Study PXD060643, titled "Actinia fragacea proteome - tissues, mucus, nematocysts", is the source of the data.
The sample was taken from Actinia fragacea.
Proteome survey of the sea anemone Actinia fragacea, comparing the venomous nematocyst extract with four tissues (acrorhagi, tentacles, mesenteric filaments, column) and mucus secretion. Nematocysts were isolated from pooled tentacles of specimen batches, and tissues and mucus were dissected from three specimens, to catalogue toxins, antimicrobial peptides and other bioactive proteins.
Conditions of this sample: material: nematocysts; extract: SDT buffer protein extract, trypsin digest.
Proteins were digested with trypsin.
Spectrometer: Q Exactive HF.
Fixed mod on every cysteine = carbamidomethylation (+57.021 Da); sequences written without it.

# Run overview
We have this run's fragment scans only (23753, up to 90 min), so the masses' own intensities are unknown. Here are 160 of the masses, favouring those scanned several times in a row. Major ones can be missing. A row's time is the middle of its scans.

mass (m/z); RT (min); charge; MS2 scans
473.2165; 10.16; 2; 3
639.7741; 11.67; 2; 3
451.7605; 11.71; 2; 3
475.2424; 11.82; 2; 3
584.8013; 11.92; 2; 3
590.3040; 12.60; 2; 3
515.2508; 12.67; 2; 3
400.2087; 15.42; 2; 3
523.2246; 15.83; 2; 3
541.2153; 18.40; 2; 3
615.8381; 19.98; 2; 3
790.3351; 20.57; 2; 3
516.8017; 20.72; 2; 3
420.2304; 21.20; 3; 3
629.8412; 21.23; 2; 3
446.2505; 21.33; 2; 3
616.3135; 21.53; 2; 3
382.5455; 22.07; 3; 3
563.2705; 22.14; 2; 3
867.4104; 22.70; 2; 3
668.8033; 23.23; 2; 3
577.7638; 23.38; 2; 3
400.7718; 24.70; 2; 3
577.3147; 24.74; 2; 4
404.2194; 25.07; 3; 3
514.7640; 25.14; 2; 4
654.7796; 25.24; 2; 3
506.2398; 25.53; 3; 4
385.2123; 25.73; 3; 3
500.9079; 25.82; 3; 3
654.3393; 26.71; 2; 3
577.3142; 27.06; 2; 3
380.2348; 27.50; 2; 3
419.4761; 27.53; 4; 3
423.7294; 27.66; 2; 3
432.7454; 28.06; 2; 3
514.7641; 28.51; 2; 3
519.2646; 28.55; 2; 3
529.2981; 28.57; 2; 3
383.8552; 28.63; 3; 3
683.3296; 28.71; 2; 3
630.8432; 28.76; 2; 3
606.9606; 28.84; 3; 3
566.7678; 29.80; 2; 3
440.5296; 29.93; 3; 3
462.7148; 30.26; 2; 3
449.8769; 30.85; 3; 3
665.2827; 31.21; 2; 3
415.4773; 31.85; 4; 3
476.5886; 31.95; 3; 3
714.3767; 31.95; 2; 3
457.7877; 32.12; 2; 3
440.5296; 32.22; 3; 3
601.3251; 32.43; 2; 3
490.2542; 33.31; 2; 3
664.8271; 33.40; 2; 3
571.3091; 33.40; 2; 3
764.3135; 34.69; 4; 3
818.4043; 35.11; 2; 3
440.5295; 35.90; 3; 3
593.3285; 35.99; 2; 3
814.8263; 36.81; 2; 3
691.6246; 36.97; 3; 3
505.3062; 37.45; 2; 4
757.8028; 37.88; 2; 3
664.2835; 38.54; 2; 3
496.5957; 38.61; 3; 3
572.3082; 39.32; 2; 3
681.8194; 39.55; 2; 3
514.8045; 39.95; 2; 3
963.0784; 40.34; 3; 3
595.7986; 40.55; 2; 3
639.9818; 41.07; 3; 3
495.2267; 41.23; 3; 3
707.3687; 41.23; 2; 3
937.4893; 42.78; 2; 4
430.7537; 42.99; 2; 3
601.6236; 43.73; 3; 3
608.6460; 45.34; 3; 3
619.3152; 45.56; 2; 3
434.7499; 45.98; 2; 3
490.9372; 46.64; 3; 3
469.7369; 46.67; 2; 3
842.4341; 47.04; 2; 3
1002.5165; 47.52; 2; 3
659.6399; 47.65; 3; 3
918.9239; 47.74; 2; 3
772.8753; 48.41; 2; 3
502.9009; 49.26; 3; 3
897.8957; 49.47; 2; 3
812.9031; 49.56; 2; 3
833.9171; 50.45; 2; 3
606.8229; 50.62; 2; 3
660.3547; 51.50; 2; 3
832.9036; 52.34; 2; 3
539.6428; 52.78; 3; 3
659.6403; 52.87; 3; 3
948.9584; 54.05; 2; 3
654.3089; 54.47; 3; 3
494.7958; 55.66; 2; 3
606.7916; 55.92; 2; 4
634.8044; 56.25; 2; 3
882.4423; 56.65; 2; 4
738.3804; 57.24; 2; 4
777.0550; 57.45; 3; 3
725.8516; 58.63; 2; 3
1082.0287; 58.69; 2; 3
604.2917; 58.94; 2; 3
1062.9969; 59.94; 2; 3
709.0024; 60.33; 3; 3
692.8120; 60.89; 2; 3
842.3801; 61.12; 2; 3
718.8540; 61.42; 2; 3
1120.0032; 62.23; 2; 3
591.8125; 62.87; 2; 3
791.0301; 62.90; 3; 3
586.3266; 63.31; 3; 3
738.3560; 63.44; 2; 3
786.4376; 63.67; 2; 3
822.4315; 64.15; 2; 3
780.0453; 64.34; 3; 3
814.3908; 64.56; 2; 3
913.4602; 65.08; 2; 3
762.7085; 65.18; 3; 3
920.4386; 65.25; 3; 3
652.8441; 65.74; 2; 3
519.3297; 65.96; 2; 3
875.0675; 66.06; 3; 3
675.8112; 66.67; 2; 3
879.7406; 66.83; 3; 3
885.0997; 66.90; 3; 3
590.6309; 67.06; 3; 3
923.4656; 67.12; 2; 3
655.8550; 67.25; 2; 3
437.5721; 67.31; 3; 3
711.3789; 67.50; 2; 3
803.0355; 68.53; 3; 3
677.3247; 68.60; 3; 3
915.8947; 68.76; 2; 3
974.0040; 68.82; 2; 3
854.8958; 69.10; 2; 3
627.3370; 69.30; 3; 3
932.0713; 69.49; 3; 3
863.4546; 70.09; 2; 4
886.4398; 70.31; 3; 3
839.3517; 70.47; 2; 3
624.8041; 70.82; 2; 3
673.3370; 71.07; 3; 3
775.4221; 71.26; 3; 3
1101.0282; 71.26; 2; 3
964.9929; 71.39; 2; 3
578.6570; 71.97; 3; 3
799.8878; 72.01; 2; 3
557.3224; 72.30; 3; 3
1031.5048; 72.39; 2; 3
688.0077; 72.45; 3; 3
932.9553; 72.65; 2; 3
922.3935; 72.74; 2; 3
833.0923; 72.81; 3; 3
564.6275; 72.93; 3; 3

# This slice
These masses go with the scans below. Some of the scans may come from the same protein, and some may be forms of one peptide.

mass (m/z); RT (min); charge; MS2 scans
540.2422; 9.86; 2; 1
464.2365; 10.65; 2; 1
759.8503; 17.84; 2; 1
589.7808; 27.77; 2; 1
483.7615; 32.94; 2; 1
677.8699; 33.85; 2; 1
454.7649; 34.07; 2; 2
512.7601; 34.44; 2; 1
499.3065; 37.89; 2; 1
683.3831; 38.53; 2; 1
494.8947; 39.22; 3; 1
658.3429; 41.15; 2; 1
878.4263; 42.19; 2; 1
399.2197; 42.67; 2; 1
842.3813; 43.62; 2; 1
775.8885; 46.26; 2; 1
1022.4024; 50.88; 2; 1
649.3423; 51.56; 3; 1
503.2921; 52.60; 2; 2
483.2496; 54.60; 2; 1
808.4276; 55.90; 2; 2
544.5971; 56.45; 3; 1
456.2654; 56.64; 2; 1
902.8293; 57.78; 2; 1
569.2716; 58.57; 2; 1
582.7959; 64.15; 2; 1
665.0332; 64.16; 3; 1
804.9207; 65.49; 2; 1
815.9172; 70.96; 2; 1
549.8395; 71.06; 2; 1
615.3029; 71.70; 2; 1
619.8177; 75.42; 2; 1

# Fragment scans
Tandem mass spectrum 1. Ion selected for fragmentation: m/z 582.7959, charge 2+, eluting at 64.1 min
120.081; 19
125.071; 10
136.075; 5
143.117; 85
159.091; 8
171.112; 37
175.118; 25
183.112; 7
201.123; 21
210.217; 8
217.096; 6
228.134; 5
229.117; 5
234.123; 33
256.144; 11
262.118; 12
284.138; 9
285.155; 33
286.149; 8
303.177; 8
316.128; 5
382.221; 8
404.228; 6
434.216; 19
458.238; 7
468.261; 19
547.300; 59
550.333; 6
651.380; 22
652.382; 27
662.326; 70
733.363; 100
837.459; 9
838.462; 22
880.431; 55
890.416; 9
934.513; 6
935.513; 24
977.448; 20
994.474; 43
Putative peptide: GLNFADLMQR 0.99
Source protein: Synaptic vesicle membrane protein VAT-1 homolog (LOC116295166, A0A6P8I1L8, Actinia tenebrosa)
Fragment matches: 120.081 imm. F, 143.117 a2, 171.112 b2, 175.118 y1, 201.123 int. DL-CO, 228.134 int. LN, 229.117 int. DL, 234.123 int. NF-CO, 262.118 int. NF, 285.155 b3, 286.149 y2-NH3, 303.177 y2, 434.216 y3, 547.300 y4, 662.326 y5, 733.363 y6, 880.431 y7, 977.448 y8-NH3, 994.474 y8

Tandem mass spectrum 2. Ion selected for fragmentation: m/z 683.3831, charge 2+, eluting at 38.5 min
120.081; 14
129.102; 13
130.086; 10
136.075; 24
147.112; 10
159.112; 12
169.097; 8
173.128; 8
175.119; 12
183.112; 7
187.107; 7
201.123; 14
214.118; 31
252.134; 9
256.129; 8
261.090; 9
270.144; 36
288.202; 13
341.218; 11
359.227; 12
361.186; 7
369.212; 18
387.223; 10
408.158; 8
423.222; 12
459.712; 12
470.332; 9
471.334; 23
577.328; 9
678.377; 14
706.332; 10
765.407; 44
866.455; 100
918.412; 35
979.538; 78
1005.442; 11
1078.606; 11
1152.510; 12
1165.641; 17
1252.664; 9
Putative peptide: LSSVLTSTTTVTR 0.99
Source protein: non-specific serine/threonine protein kinase (LOC116290229, A0A6P8HBT0, Actinia tenebrosa)
Fragment matches: 159.112 int. SV-CO, 169.097 int. SV-H2O, 173.128 a2, 175.119 y1, 183.112 b2-H2O, 187.107 int. SV, 201.123 b2, 270.144 b3-H2O, 359.227 a4, 369.212 b4-H2O, 387.223 b4, 577.328 y5, 678.377 y6, 765.407 y7, 866.455 y8, 979.538 y9, 1078.606 y10, 1165.641 y11, 1252.664 y12

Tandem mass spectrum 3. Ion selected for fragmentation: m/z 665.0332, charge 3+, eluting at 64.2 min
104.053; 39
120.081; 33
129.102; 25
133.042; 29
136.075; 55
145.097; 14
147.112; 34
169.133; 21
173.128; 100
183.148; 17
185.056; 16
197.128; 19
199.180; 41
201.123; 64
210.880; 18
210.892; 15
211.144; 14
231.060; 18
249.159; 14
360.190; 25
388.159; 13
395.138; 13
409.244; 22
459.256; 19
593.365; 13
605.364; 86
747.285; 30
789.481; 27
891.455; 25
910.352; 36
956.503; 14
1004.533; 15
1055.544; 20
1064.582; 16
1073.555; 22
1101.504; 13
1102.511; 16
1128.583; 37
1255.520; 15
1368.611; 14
Putative peptide: LLSYHITTGSMAIPVYVK 0.90
Source protein: AP-3 complex subunit mu-1-like (LOC116297723, A0A6P8HZR8, Actinia tenebrosa)
Fragment matches: 104.053 imm. M, 129.102 y1-H2O, 136.075 imm. Y, 147.112 y1, 199.180 a2, 360.190 int. PVY, 388.159 int. SYH, 409.244 y3, 459.256 b4-H2O, 605.364 y5, 789.481 y7, 1055.544 b10-H2O, 1064.582 y10, 1073.555 b10

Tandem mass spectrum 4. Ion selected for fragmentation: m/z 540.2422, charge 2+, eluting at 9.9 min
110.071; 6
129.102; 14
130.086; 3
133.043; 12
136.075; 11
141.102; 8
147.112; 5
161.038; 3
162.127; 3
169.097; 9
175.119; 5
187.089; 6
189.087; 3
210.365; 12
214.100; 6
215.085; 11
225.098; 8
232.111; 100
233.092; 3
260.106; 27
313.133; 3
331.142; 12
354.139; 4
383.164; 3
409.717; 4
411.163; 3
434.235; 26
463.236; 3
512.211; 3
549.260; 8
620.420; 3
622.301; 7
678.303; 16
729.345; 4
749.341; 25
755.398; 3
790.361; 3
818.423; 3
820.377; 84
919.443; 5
Putative peptide: CVAAEDGTTR 0.99
Source protein: Fibropellin-1-like isoform X1 (LOC116306791, A0A6P8IZ07, Actinia tenebrosa)
Fragment matches: 133.043 a1, 175.119 y1, 232.111 a2, 260.106 b2, 313.133 b3-H2O, 331.142 b3, 434.235 y4, 549.260 y5, 678.303 y6, 749.341 y7, 820.377 y8, 919.443 y9

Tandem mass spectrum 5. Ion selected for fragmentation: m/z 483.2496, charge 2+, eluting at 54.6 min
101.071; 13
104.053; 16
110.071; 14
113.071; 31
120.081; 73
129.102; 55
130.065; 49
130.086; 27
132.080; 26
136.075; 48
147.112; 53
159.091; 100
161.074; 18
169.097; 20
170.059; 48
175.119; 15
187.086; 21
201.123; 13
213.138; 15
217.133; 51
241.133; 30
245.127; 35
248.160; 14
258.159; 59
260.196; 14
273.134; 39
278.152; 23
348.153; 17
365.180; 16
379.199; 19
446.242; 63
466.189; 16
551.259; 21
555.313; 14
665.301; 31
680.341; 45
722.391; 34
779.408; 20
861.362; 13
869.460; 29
Putative peptide: none found

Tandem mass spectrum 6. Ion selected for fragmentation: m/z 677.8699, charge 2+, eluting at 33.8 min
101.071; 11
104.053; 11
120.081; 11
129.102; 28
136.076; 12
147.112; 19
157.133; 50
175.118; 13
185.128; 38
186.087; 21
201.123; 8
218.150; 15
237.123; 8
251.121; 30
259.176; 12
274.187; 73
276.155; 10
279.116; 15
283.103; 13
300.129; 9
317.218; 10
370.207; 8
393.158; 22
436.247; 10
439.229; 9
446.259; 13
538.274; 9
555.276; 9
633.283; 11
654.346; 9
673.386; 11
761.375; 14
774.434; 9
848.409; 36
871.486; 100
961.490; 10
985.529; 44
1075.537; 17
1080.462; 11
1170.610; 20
Putative peptide: ALGQNPTNIEVAK 0.99
Source protein: Myosin-2 essential light chain-like (LOC116290646, A0A6P8HLU3, Actinia tenebrosa)
Fragment matches: 101.071 imm. Q, 129.102 y1-H2O, 147.112 y1, 157.133 a2, 185.128 b2, 186.087 int. GQ, 201.123 y2-NH3, 218.150 y2, 300.129 int. GQN, 317.218 y3, 370.207 b4, 436.247 y8 2+, 446.259 y4, 555.276 int. PTNIE, 654.346 int. PTNIEV, 673.386 y6, 774.434 y7, 871.486 y8, 985.529 y9, 1170.610 y11

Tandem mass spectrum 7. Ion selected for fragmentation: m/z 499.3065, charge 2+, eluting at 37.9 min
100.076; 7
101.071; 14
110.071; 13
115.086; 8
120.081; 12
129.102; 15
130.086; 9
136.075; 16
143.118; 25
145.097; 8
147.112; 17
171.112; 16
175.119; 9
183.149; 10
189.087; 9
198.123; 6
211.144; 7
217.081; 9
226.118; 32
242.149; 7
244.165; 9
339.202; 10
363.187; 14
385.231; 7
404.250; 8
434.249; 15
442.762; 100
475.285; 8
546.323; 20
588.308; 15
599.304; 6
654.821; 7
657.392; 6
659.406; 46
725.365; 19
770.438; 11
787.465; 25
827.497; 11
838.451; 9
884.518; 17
Putative peptide: IPQLAASGIK 0.99
Source protein: AP-3 complex subunit mu-1-like (LOC116297723, A0A6P8HZR8, Actinia tenebrosa)
Fragment matches: 101.071 imm. Q, 129.102 y1-H2O, 130.086 y1-NH3, 143.118 int. GI-CO, 147.112 y1, 171.112 int. GI, 183.149 a2, 198.123 int. PQ-CO, 211.144 b2, 226.118 int. PQ, 242.149 int. QL, 339.202 b3, 385.231 y8-H2O 2+, 404.250 y4, 434.249 y9-NH3 2+, 442.762 y9 2+, 475.285 y5, 546.323 y6, 659.406 y7, 770.438 y8-NH3, 787.465 y8, 884.518 y9

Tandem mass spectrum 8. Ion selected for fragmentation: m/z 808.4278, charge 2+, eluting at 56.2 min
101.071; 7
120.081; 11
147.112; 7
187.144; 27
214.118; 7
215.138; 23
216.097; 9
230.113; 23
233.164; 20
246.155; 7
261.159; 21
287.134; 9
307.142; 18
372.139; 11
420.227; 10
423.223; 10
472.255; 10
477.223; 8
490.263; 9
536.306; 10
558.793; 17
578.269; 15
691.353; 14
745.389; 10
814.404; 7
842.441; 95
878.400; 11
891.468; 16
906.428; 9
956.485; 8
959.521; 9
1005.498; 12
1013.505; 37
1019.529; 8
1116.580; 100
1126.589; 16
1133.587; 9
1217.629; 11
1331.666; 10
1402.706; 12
Putative peptide: LFTQIGNPPEVICK 0.99
Source protein: Uncharacterized protein LOC116289179 (LOC116289179, A0A6P8H6A1, Actinia tenebrosa)
Fragment matches: 101.071 imm. Q, 120.081 imm. F, 147.112 y1, 233.164 a2, 261.159 b2, 307.142 y2, 420.227 y3, 423.223 int. PPEV, 472.255 b4-H2O, 490.263 b4, 536.306 int. PPEVI, 745.389 y6, 842.441 y7, 956.485 y8, 1013.505 y9, 1126.589 y10

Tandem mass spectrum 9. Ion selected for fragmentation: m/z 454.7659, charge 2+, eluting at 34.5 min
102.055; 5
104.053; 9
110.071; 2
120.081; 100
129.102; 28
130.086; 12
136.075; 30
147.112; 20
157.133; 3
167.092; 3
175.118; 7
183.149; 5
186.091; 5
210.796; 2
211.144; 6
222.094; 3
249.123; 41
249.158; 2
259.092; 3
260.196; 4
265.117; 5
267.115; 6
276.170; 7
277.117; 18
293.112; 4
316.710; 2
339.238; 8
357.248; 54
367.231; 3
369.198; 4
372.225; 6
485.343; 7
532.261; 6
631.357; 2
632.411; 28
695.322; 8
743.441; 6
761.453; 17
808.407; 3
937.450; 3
Putative peptide: FEFKPLK 0.99
Source protein: 5'-3' exoribonuclease 2-like isoform X1 (LOC116292262, A0A6P8HG67, Actinia tenebrosa)
Fragment matches: 102.055 imm. E, 120.081 imm. F, 129.102 y1-H2O, 130.086 y1-NH3, 147.112 y1, 183.149 int. PL-CO, 211.144 int. PL, 249.123 a2, 260.196 y2, 276.170 int. FK, 277.117 b2, 316.710 y5 2+, 339.238 y3-H2O, 357.248 y3, 372.225 y6-H2O 2+, 485.343 y4, 632.411 y5, 743.441 y6-H2O, 761.453 y6

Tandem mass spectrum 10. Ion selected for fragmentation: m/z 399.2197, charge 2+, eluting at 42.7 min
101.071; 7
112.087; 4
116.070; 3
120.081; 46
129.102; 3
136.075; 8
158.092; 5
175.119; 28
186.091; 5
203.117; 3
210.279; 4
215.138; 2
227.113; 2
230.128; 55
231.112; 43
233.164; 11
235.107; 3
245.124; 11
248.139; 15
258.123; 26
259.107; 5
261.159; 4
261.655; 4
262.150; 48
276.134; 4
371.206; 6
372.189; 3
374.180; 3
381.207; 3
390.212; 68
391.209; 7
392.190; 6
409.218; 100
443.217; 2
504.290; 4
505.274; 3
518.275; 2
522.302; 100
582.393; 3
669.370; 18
Putative peptide: GAFSFLR 0.35; alternatively none of these 0.65
Source protein: Uncharacterized protein LOC116305547 (LOC116305547, A0A6P8IZI3, Actinia tenebrosa), if the peptide is right
Fragment matches: 101.071 a2, 112.087 imm. R-NH3, 120.081 imm. F, 158.092 y1-NH3, 175.119 y1, 233.164 int. FL-CO, 235.107 int. FS, 248.139 a3, 258.123 b3-H2O, 261.159 int. FL, 261.655 y4 2+, 276.134 b3, 390.212 p-H2O 2+, 504.290 y4-H2O, 505.274 y4-NH3, 522.302 y4, 669.370 y5

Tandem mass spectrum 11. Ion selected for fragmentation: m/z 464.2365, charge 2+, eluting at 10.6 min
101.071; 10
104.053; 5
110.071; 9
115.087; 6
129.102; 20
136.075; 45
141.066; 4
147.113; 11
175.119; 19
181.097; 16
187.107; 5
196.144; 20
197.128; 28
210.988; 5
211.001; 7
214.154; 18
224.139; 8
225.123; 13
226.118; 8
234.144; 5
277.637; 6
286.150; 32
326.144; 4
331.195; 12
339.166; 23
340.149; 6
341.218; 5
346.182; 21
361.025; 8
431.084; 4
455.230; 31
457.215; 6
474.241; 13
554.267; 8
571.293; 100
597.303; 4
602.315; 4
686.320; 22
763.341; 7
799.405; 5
Putative peptide: QLDPQGNR 0.99
Source protein: Myosin-2 essential light chain-like (LOC116290646, A0A6P8HLU3, Actinia tenebrosa)
Fragment matches: 101.071 a1, 175.119 y1, 214.154 a2, 224.139 b2-H2O, 225.123 b2-NH3, 226.118 int. PQ, 277.637 y5-NH3 2+, 286.150 y5 2+, 339.166 b3-H2O, 340.149 b3-NH3, 346.182 y3, 455.230 p-H2O 2+, 457.215 y4-NH3, 474.241 y4, 554.267 y5-NH3, 571.293 y5, 686.320 y6, 799.405 y7

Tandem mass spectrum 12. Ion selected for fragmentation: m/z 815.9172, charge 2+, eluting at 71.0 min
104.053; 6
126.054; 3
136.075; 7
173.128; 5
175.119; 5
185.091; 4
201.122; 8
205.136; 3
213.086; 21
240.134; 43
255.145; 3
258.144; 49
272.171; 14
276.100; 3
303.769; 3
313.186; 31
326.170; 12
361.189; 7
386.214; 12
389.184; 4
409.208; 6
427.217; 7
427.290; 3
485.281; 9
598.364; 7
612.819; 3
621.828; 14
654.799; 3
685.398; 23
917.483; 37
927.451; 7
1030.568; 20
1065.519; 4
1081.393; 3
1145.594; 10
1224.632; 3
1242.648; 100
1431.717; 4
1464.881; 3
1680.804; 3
Putative peptide: LSGMPDLTMSLVNPR 0.99
Source protein: AP-3 complex subunit mu-1-like (LOC116297723, A0A6P8HZR8, Actinia tenebrosa)
Fragment matches: 104.053 imm. M, 173.128 a2, 175.119 y1, 185.091 int. PD-CO, 201.122 b2, 213.086 int. PD, 240.134 b3-H2O, 255.145 y2-NH3, 258.144 b3, 272.171 y2, 276.100 int. SGM, 326.170 int. PDL, 361.189 a4, 386.214 y3, 389.184 b4, 427.217 int. PDLT, 485.281 y4, 598.364 y5, 612.819 y11-H2O 2+, 621.828 y11 2+, 685.398 y6, 917.483 y8, 1030.568 y9, 1145.594 y10, 1224.632 y11-H2O, 1242.648 y11

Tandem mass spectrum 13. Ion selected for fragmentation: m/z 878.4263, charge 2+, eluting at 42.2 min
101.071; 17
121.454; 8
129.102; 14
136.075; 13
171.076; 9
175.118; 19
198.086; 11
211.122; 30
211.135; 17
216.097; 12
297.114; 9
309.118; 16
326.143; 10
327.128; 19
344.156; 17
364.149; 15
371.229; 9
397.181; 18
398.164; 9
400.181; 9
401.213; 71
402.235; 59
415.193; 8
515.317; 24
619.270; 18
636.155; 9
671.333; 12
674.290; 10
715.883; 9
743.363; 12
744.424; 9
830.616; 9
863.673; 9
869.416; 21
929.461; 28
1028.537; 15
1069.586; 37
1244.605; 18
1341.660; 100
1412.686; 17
Putative peptide: QSQAPSEVSVNLDPER 0.99
Source protein: Mitogen-activated protein kinase kinase kinase kinase (LOC116300773, A0A6P8IFN4, Actinia tenebrosa)
Fragment matches: 101.071 a1, 175.118 y1, 198.086 b2-H2O, 216.097 b2, 326.143 b3-H2O, 327.128 b3-NH3, 344.156 b3, 397.181 b4-H2O, 398.164 b4-NH3, 401.213 y3, 415.193 b4, 671.333 y12 2+, 743.363 y6, 869.416 p-H2O 2+, 929.461 y8, 1028.537 y9, 1244.605 y11, 1341.660 y12, 1412.686 y13

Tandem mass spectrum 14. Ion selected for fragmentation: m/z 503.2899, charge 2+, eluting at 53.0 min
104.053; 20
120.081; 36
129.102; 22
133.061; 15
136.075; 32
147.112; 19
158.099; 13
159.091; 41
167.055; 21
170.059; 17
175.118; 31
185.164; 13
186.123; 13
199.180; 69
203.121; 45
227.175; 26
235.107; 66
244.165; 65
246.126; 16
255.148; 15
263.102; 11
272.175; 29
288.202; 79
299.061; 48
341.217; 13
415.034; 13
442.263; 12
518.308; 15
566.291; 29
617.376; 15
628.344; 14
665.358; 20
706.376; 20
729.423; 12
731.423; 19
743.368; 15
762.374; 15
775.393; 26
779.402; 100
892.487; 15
Putative peptide: LLNVYDLR 0.99
Source protein: PAN2-PAN3 deadenylation complex catalytic subunit PAN2 (LOC116298623, A0A6P8I525, Actinia tenebrosa)
Fragment matches: 136.075 imm. Y, 175.118 y1, 199.180 a2, 227.175 b2, 288.202 y2, 341.217 b3, 566.291 y4, 665.358 y5, 762.374 y6-NH3, 779.402 y6, 892.487 y7

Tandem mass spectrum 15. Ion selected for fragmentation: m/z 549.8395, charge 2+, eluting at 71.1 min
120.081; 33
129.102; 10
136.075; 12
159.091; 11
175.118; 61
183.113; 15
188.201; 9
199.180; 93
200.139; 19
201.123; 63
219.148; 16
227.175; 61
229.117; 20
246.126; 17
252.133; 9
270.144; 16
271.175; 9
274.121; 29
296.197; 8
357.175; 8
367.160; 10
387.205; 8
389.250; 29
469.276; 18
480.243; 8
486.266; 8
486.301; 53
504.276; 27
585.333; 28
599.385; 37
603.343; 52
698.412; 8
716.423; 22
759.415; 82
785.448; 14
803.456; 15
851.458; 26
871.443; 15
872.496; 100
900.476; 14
Putative peptide: LLLCLPTLR 0.99
Source protein: Steroid hormone receptor ERR2-like (LOC116297151, A0A6P8I7Y4, Actinia tenebrosa)
Fragment matches: 175.118 y1, 199.180 a2, 227.175 b2, 246.126 int. LC-CO, 271.175 y2-NH3, 274.121 int. LC, 387.205 int. LLC, 389.250 y3, 469.276 y4-NH3, 486.301 y4, 599.385 y5, 759.415 y6, 872.496 y7

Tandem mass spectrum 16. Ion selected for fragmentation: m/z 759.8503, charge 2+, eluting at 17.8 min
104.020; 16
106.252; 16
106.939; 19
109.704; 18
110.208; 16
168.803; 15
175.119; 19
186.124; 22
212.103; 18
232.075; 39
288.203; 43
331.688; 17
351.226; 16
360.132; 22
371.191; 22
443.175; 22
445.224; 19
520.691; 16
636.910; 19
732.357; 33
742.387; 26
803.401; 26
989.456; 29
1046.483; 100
Putative peptide: ACAGIGADAATNGQGGK 0.90
Source protein: Uncharacterized protein LOC116300761 (LOC116300761, A0A6P8IFS6, Actinia tenebrosa)
Fragment matches: 186.124 y2-H2O, 232.075 b2, 360.132 b4, 732.357 y8, 803.401 y9, 989.456 y11, 1046.483 y12

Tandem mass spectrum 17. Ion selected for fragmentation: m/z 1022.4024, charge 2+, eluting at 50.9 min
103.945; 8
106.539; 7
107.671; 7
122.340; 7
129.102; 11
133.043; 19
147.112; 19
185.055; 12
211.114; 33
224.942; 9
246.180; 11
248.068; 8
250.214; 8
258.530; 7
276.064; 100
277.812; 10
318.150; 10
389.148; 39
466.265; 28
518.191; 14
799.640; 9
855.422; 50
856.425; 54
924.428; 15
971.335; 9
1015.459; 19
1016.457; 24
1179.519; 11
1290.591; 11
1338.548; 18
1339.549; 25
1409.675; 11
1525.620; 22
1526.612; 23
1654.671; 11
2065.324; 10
Putative peptide: CDLEGECYCPYEGYVK at M+2 0.99
Source protein: Fibropellin-1-like isoform X1 (LOC116306791, A0A6P8IZ07, Actinia tenebrosa)
Fragment matches: 129.102 y1-H2O, 133.043 a1, 147.112 y1, 246.180 y2, 248.068 a2, 276.064 b2, 389.148 b3, 466.265 y4, 518.191 b4, 855.422 y7, 856.425 y7 isotope, 1015.459 y8, 1016.457 y8 isotope, 1338.548 y10, 1339.549 y10 isotope

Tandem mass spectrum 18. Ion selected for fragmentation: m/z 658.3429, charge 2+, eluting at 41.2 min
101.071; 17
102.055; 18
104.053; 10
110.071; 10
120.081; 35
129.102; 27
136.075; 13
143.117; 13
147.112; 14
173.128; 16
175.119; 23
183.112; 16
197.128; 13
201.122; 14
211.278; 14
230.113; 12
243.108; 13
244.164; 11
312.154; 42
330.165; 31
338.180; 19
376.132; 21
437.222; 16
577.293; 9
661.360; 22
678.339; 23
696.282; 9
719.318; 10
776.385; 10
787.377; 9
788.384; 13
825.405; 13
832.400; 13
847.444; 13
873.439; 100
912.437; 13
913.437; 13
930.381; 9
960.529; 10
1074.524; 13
Putative peptide: LSELPDASITNR 0.90
Source protein: Uncharacterized protein LOC116300761 (LOC116300761, A0A6P8IFS6, Actinia tenebrosa)
Fragment matches: 102.055 imm. E, 173.128 a2, 175.119 y1, 183.112 b2-H2O, 201.122 b2, 312.154 b3-H2O, 330.165 b3, 437.222 y8 2+, 661.360 y6, 776.385 y7, 873.439 y8

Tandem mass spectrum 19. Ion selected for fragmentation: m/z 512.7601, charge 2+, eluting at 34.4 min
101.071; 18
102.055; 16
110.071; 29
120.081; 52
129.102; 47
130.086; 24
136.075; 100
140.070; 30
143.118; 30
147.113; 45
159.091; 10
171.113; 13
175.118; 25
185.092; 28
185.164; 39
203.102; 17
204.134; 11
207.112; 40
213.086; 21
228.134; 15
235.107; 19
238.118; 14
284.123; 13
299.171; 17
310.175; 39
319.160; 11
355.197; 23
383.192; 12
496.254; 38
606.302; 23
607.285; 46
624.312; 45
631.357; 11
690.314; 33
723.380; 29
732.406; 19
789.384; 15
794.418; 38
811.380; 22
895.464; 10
Putative peptide: ETAVQWYK 0.99
Source protein: non-specific serine/threonine protein kinase (LOC116290229, A0A6P8HBT0, Actinia tenebrosa)
Fragment matches: 101.071 imm. Q, 102.055 a1, 129.102 y1-H2O, 130.086 y1-NH3, 136.075 imm. Y, 143.118 int. AV-CO, 147.113 y1, 159.091 imm. W, 171.113 int. AV, 203.102 a2, 213.086 b2-H2O, 228.134 int. VQ, 284.123 b3-H2O, 299.171 int. AVQ, 310.175 y2, 383.192 b4-H2O, 496.254 y3, 606.302 y4-H2O, 607.285 y4-NH3, 624.312 y4, 723.380 y5, 794.418 y6, 895.464 y7

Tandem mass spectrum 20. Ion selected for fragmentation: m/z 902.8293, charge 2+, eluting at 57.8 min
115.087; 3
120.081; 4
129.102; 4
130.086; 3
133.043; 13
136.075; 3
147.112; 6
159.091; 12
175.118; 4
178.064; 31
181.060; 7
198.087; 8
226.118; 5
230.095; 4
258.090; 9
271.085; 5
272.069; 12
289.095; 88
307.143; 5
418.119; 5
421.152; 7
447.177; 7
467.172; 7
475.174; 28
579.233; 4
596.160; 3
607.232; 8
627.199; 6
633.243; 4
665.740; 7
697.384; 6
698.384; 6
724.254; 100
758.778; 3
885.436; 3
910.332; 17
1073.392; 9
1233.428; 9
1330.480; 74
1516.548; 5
Putative peptide: CQWPCYWPCCCK 0.99
Source protein: 5'-3' exoribonuclease 2-like isoform X1 (LOC116292262, A0A6P8HG67, Actinia tenebrosa)
Fragment matches: 129.102 y1-H2O, 130.086 y1-NH3, 133.043 a1, 136.075 imm. Y, 147.112 y1, 159.091 imm. W, 230.095 int. PC-CO, 258.090 int. PC, 271.085 b2-H2O, 272.069 b2-NH3, 289.095 b2, 307.143 y2, 418.119 int. PCC, 421.152 int. PCY, 447.177 a3, 467.172 y3, 475.174 b3, 607.232 int. WPCY, 627.199 y4, 665.740 y9 2+, 724.254 y5, 758.778 y10 2+, 910.332 y6, 1073.392 y7, 1233.428 y8, 1330.480 y9, 1516.548 y10

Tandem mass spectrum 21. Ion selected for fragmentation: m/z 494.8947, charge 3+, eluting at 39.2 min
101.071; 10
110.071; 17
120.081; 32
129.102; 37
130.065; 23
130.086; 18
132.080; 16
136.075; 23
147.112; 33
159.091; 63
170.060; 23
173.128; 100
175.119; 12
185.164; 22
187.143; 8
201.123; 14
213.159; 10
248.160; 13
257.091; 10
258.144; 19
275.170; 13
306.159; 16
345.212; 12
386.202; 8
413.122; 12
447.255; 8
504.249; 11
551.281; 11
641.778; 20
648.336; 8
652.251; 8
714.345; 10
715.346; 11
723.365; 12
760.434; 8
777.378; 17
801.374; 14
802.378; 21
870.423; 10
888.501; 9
Putative peptide: SICDHFFEAQTK 0.99
Source protein: AP-3 complex subunit mu-1-like (LOC116297723, A0A6P8HZR8, Actinia tenebrosa)
Fragment matches: 101.071 imm. Q, 110.071 imm. H, 120.081 imm. F, 129.102 y1-H2O, 130.086 y1-NH3, 147.112 y1, 173.128 a2, 201.123 b2, 248.160 y2, 413.122 int. CDH, 447.255 y4, 504.249 y8 2+, 641.778 y10 2+, 723.365 y6

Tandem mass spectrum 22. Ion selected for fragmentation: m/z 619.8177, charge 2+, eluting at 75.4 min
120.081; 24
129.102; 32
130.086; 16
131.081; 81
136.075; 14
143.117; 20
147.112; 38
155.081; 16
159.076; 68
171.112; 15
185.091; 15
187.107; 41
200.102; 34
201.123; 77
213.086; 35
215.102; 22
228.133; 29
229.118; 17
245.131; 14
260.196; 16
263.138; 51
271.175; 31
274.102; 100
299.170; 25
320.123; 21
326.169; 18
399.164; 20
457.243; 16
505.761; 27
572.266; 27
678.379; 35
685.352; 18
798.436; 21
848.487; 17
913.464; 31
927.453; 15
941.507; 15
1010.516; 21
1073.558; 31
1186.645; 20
Putative peptide: DIPDIIDFYK 0.99
Source protein: Adapter molecule crk-like (LOC116308625, A0A6P8J5I7, Actinia tenebrosa)
Fragment matches: 120.081 imm. F, 129.102 y1-H2O, 130.086 y1-NH3, 136.075 imm. Y, 147.112 y1, 201.123 a2, 229.118 b2, 326.169 b3, 457.243 y3, 505.761 y8 2+, 572.266 y4, 685.352 y5, 798.436 y6, 913.464 y7, 1010.516 y8

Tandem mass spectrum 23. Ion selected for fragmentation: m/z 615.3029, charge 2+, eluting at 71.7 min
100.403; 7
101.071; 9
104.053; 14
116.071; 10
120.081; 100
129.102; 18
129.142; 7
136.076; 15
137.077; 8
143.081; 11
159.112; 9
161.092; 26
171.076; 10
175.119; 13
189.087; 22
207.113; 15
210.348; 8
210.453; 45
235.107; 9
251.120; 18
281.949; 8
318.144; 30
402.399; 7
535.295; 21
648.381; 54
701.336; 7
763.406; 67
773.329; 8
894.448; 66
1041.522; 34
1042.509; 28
Putative peptide: TSFMDLNVFR 0.99
Source protein: Steroid hormone receptor ERR2-like (LOC116297151, A0A6P8I7Y4, Actinia tenebrosa)
Fragment matches: 104.053 imm. M, 120.081 imm. F, 161.092 a2, 171.076 b2-H2O, 175.119 y1, 189.087 b2, 207.113 int. SF-CO, 235.107 int. SF, 318.144 b3-H2O, 535.295 y4, 648.381 y5, 763.406 y6, 894.448 y7, 1041.522 y8

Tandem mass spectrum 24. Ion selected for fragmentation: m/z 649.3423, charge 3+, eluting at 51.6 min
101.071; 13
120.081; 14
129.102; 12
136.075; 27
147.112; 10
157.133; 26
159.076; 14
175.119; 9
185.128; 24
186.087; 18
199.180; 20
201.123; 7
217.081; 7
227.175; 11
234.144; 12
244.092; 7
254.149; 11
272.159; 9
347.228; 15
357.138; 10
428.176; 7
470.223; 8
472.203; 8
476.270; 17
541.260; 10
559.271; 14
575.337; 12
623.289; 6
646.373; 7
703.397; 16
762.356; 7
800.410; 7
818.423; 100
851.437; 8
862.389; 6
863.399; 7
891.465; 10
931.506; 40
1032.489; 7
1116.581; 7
Putative peptide: IASESALGTGQLN(deam)GAVELSK 0.99
Source protein: Uncharacterized protein LOC116300761 (LOC116300761, A0A6P8IFS6, Actinia tenebrosa)
Fragment matches: 101.071 imm. Q, 129.102 y1-H2O, 147.112 y1, 157.133 a2, 159.076 int. AS, 185.128 b2, 186.087 int. GQ, 201.123 int. LS, 217.081 int. SE, 234.144 y2, 244.092 int. N(deam)GA, 254.149 b3-H2O, 272.159 b3, 347.228 y3, 470.223 b5-H2O, 476.270 y4, 541.260 b6-H2O, 559.271 b6, 575.337 y5, 646.373 y6, 703.397 y7, 800.410 y8-H2O, 818.423 y8, 931.506 y9, 1116.581 y11

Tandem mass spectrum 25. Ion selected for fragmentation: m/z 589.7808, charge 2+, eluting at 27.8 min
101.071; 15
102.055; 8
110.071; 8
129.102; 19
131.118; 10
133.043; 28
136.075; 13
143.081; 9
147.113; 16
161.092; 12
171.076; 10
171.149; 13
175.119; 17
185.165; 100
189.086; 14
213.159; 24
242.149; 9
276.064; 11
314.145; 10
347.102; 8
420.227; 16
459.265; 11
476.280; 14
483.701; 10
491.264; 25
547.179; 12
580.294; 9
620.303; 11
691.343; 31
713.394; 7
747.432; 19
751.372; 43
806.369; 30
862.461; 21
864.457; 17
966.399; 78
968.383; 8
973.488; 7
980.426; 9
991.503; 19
Putative peptide: VICDAEACIK 0.99
Source protein: Steroid hormone receptor ERR2-like (LOC116297151, A0A6P8I7Y4, Actinia tenebrosa)
Fragment matches: 102.055 imm. E, 129.102 y1-H2O, 133.043 imm. C(cam), 147.113 y1, 185.165 a2, 213.159 b2, 276.064 int. CD, 347.102 int. CDA, 420.227 y3, 483.701 y8 2+, 491.264 y4, 620.303 y5, 691.343 y6, 806.369 y7, 966.399 y8

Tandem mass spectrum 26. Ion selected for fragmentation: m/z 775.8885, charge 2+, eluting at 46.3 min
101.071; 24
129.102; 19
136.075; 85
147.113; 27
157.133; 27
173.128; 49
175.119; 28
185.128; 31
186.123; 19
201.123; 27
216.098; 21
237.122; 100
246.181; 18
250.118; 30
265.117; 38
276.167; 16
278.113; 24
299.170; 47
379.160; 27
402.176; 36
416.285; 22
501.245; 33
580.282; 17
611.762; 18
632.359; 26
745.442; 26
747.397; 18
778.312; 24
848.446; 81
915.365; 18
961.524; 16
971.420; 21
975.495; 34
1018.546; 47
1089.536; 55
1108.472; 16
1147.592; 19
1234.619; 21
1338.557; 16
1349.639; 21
Putative peptide: LANYNDDLSEAVVK 0.99
Source protein: Sperm-associated antigen 6 (LOC116290057, A0A6P8HJY2, Actinia tenebrosa)
Fragment matches: 129.102 y1-H2O, 136.075 imm. Y, 147.113 y1, 157.133 a2, 185.128 b2, 246.181 y2, 299.170 b3, 416.285 y4, 632.359 y6, 745.442 y7, 975.495 y9, 1089.536 y10

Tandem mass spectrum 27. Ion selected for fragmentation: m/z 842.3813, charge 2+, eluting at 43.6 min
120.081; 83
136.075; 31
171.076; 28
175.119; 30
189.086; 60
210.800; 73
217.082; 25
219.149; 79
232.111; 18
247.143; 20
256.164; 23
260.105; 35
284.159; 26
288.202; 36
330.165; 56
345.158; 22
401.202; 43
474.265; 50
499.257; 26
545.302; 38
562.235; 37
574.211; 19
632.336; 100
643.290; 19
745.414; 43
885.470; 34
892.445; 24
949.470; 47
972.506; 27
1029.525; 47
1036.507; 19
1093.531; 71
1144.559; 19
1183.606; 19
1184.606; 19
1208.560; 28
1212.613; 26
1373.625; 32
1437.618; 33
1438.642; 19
Putative peptide: VFDNDGSGM(ox)ISAGELR 0.90
Source protein: Myosin-2 essential light chain-like (LOC116290646, A0A6P8HLU3, Actinia tenebrosa)
Fragment matches: 120.081 imm. F, 175.119 y1, 219.149 a2, 247.143 b2, 288.202 y2, 474.265 y4, 545.302 y5, 574.211 b5-NH3, 632.336 y6, 745.414 y7, 885.470 y9-CH4SO, 892.445 y8, 949.470 y9, 972.506 y10-CH4SO, 1029.525 y11-CH4SO, 1036.507 y10, 1093.531 y11, 1144.559 y12-CH4SO, 1208.560 y12, 1373.625 y14-CH4SO, 1437.618 y14

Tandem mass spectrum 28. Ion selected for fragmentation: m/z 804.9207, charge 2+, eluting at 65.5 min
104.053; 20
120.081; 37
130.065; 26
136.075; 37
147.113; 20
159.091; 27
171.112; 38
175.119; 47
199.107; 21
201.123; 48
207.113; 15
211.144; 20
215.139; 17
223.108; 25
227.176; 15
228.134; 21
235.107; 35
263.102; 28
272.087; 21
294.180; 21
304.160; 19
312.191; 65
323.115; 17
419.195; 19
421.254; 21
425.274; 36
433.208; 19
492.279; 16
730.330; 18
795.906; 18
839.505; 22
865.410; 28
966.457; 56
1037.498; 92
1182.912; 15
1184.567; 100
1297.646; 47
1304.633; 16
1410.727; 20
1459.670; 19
Putative peptide: not identified

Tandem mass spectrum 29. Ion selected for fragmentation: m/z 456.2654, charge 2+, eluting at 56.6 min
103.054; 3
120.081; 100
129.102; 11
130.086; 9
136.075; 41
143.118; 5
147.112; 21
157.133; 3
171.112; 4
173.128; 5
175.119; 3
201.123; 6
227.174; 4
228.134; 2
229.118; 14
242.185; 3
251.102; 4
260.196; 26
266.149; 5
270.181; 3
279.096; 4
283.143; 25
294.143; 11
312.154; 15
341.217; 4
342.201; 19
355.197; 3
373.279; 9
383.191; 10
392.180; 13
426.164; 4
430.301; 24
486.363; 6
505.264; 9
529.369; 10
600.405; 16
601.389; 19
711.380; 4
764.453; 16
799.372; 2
Putative peptide: FYDILIK 0.50; alternatively FYDLLLK 0.50
Source protein: Zinc finger protein 391-like (LOC116296760, A0A6P8HZ41, Actinia tenebrosa)
Fragment matches under the best match: 120.081 imm. F, 129.102 y1-H2O, 130.086 y1-NH3, 136.075 imm. Y, 147.112 y1, 201.123 int. DI-CO, 227.174 int. IL, 229.118 int. DI, 242.185 y2-H2O, 251.102 int. YD-CO, 260.196 y2, 279.096 int. YD, 283.143 a2, 342.201 int. DIL, 373.279 y3, 392.180 int. YDI, 426.164 b3, 486.363 y4, 505.264 int. YDIL, 601.389 y5, 764.453 y6

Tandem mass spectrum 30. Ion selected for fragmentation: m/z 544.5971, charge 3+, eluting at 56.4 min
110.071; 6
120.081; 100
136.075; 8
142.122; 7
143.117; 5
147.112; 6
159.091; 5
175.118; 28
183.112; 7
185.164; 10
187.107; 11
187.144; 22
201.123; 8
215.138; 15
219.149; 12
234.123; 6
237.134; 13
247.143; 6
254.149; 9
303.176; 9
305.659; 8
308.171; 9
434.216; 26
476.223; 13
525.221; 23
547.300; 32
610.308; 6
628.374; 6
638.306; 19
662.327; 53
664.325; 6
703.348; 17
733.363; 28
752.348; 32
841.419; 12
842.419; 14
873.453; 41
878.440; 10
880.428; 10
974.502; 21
Against scan 1, this peptide measures about 467.19 Da heavier. Shared peaks include scan 1's y1, y2, y3, y4, y5, y6 and y7. Moved by the same mass: scan 1's b2 to 638.306 (b6 here), b3 to 752.348 (b7 here).
Putative peptide: VHACGLNFADLMQR 0.99
Source protein: Synaptic vesicle membrane protein VAT-1 homolog (LOC116295166, A0A6P8I1L8, Actinia tenebrosa)
Fragment matches: 110.071 imm. H, 120.081 imm. F, 175.118 y1, 237.134 b2, 303.176 y2, 308.171 b3, 434.216 y3, 525.221 b5, 547.300 y4, 610.308 a6, 638.306 b6, 662.327 y5, 733.363 y6, 752.348 b7, 880.428 y7

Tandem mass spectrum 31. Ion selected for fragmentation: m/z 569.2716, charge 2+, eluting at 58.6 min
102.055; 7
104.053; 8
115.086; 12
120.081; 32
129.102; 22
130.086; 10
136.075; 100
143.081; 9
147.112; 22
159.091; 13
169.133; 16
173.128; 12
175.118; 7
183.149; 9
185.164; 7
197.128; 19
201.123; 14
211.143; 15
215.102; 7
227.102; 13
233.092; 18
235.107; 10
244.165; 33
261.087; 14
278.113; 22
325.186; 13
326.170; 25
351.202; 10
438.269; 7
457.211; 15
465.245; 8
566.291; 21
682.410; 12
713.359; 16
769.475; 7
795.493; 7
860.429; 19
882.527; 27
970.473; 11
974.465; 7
Putative peptide: YNFFTNGFK 0.99
Source protein: non-specific serine/threonine protein kinase (LOC116290229, A0A6P8HBT0, Actinia tenebrosa)
Fragment matches: 120.081 imm. F, 129.102 y1-H2O, 130.086 y1-NH3, 136.075 imm. Y, 147.112 y1, 261.087 b2-NH3, 278.113 b2, 351.202 y3, 465.245 y4, 566.291 y5, 713.359 y6, 860.429 y7, 974.465 y8

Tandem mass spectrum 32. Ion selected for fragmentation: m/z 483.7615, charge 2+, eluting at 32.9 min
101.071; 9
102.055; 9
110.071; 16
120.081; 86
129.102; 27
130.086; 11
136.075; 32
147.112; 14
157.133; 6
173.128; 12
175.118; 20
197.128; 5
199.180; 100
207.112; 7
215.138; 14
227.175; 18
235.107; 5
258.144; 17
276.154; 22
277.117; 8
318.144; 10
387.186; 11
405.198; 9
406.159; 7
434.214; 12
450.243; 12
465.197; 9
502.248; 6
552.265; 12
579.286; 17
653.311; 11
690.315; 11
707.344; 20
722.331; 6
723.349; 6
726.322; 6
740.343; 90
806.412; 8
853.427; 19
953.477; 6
Putative peptide: LLSTFEEK 0.99
Source protein: Uncharacterized protein LOC116289179 (LOC116289179, A0A6P8H6A1, Actinia tenebrosa)
Fragment matches: 102.055 imm. E, 120.081 imm. F, 129.102 y1-H2O, 130.086 y1-NH3, 147.112 y1, 199.180 a2, 227.175 b2, 258.144 y2-H2O, 276.154 y2, 277.117 int. FE, 387.186 y3-H2O, 405.198 y3, 406.159 int. FEE, 465.197 int. STFE, 552.265 y4, 653.311 y5, 722.331 y6-H2O, 740.343 y6, 853.427 y7

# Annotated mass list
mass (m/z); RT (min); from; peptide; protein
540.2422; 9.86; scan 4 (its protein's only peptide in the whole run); CVAAEDGTTR; Fibropellin-1-like isoform X1 (A0A6P8IZ07) (rests on one peptide)
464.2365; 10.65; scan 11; QLDPQGNR; Myosin-2 essential light chain-like (A0A6P8HLU3)
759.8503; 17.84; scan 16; ACAGIGADAATNGQGGK; Uncharacterized protein LOC116300761 (A0A6P8IFS6)
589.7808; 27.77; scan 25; VICDAEACIK; Steroid hormone receptor ERR2-like (A0A6P8I7Y4)
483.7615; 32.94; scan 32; LLSTFEEK; Uncharacterized protein LOC116289179 (A0A6P8H6A1)
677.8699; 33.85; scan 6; ALGQNPTNIEVAK; Myosin-2 essential light chain-like (A0A6P8HLU3)
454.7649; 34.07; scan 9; FEFKPLK; 5'-3' exoribonuclease 2-like isoform X1 (A0A6P8HG67)
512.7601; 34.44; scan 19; ETAVQWYK; non-specific serine/threonine protein kinase (A0A6P8HBT0)
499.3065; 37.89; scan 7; IPQLAASGIK; AP-3 complex subunit mu-1-like (A0A6P8HZR8)
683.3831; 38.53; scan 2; LSSVLTSTTTVTR; non-specific serine/threonine protein kinase (A0A6P8HBT0)
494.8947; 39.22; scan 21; SICDHFFEAQTK; AP-3 complex subunit mu-1-like (A0A6P8HZR8)
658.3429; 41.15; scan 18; LSELPDASITNR; Uncharacterized protein LOC116300761 (A0A6P8IFS6)
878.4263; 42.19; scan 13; QSQAPSEVSVNLDPER; Mitogen-activated protein kinase kinase kinase kinase (A0A6P8IFN4)
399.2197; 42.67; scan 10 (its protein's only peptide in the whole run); GAFSFLR (only a guess); Uncharacterized protein LOC116305547 (A0A6P8IZI3), if the peptide is right (rests on one peptide)
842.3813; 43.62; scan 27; VFDNDGSGM(ox)ISAGELR; Myosin-2 essential light chain-like (A0A6P8HLU3)
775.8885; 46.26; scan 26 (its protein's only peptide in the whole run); LANYNDDLSEAVVK; Sperm-associated antigen 6 (A0A6P8HJY2) (rests on one peptide)
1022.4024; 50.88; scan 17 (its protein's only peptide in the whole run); CDLEGECYCPYEGYVK at M+2; Fibropellin-1-like isoform X1 (A0A6P8IZ07) (rests on one peptide)
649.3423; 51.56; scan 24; IASESALGTGQLN(deam)GAVELSK; Uncharacterized protein LOC116300761 (A0A6P8IFS6)
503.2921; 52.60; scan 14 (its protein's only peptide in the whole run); LLNVYDLR; PAN2-PAN3 deadenylation complex catalytic subunit PAN2 (A0A6P8I525) (rests on one peptide)
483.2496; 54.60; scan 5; no label; -
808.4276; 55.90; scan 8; LFTQIGNPPEVICK; Uncharacterized protein LOC116289179 (A0A6P8H6A1)
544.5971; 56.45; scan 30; VHACGLNFADLMQR; Synaptic vesicle membrane protein VAT-1 homolog (A0A6P8I1L8)
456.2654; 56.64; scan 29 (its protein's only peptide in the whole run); FYDILIK (I or L uncertain); Zinc finger protein 391-like (A0A6P8HZ41) (rests on one peptide)
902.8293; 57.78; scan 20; CQWPCYWPCCCK; 5'-3' exoribonuclease 2-like isoform X1 (A0A6P8HG67)
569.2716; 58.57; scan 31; YNFFTNGFK; non-specific serine/threonine protein kinase (A0A6P8HBT0)
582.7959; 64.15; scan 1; GLNFADLMQR; Synaptic vesicle membrane protein VAT-1 homolog (A0A6P8I1L8)
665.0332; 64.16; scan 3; LLSYHITTGSMAIPVYVK; AP-3 complex subunit mu-1-like (A0A6P8HZR8)
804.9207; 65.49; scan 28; no label; -
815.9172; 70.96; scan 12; LSGMPDLTMSLVNPR; AP-3 complex subunit mu-1-like (A0A6P8HZR8)
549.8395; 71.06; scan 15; LLLCLPTLR; Steroid hormone receptor ERR2-like (A0A6P8I7Y4)
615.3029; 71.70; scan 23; TSFMDLNVFR; Steroid hormone receptor ERR2-like (A0A6P8I7Y4)
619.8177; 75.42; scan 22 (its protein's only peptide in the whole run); DIPDIIDFYK; Adapter molecule crk-like (A0A6P8J5I7) (rests on one peptide)

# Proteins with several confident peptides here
- Scans 1 and 30: 2 peptides of Synaptic vesicle membrane protein VAT-1 homolog (LOC116295166, A0A6P8I1L8, Actinia tenebrosa). These scans cover residues 73-86 of its 422 residues.
- Scans 2, 19 and 31: 3 peptides of non-specific serine/threonine protein kinase (LOC116290229, A0A6P8HBT0, Actinia tenebrosa). These scans cover residues 223-231, 308-320 and 826-833 of its 986 residues.
- Scans 3, 7, 12 and 21: 4 peptides of AP-3 complex subunit mu-1-like (LOC116297723, A0A6P8HZR8, Actinia tenebrosa). These scans cover residues 27-38, 212-226, 259-276 and 377-386 of its 416 residues.
- Scans 4 and 17: 2 peptides of Fibropellin-1-like isoform X1 (LOC116306791, A0A6P8IZ07, Actinia tenebrosa). These scans cover residues 503-512 and 583-598 of its 1157 residues.
- Scans 6, 11 and 27: 3 peptides of Myosin-2 essential light chain-like (LOC116290646, A0A6P8HLU3, Actinia tenebrosa). These scans cover residues 39-51, 55-62 and 94-109 of its 150 residues.
- Scans 8 and 32: 2 peptides of Uncharacterized protein LOC116289179 (LOC116289179, A0A6P8H6A1, Actinia tenebrosa). These scans cover residues 80-87 and 97-110 of its 165 residues.
- Scans 9 and 20: 2 peptides of 5'-3' exoribonuclease 2-like isoform X1 (LOC116292262, A0A6P8HG67, Actinia tenebrosa). These scans cover residues 249-260 and 266-272 of its 371 residues.
- Scans 15, 23 and 25: 3 peptides of Steroid hormone receptor ERR2-like (LOC116297151, A0A6P8I7Y4, Actinia tenebrosa). These scans cover residues 293-302, 321-330 and 409-417 of its 447 residues.
- Scans 16, 18 and 24: 3 peptides of Uncharacterized protein LOC116300761 (LOC116300761, A0A6P8IFS6, Actinia tenebrosa). These scans cover residues 265-281, 713-724 and 773-792 of its 1041 residues.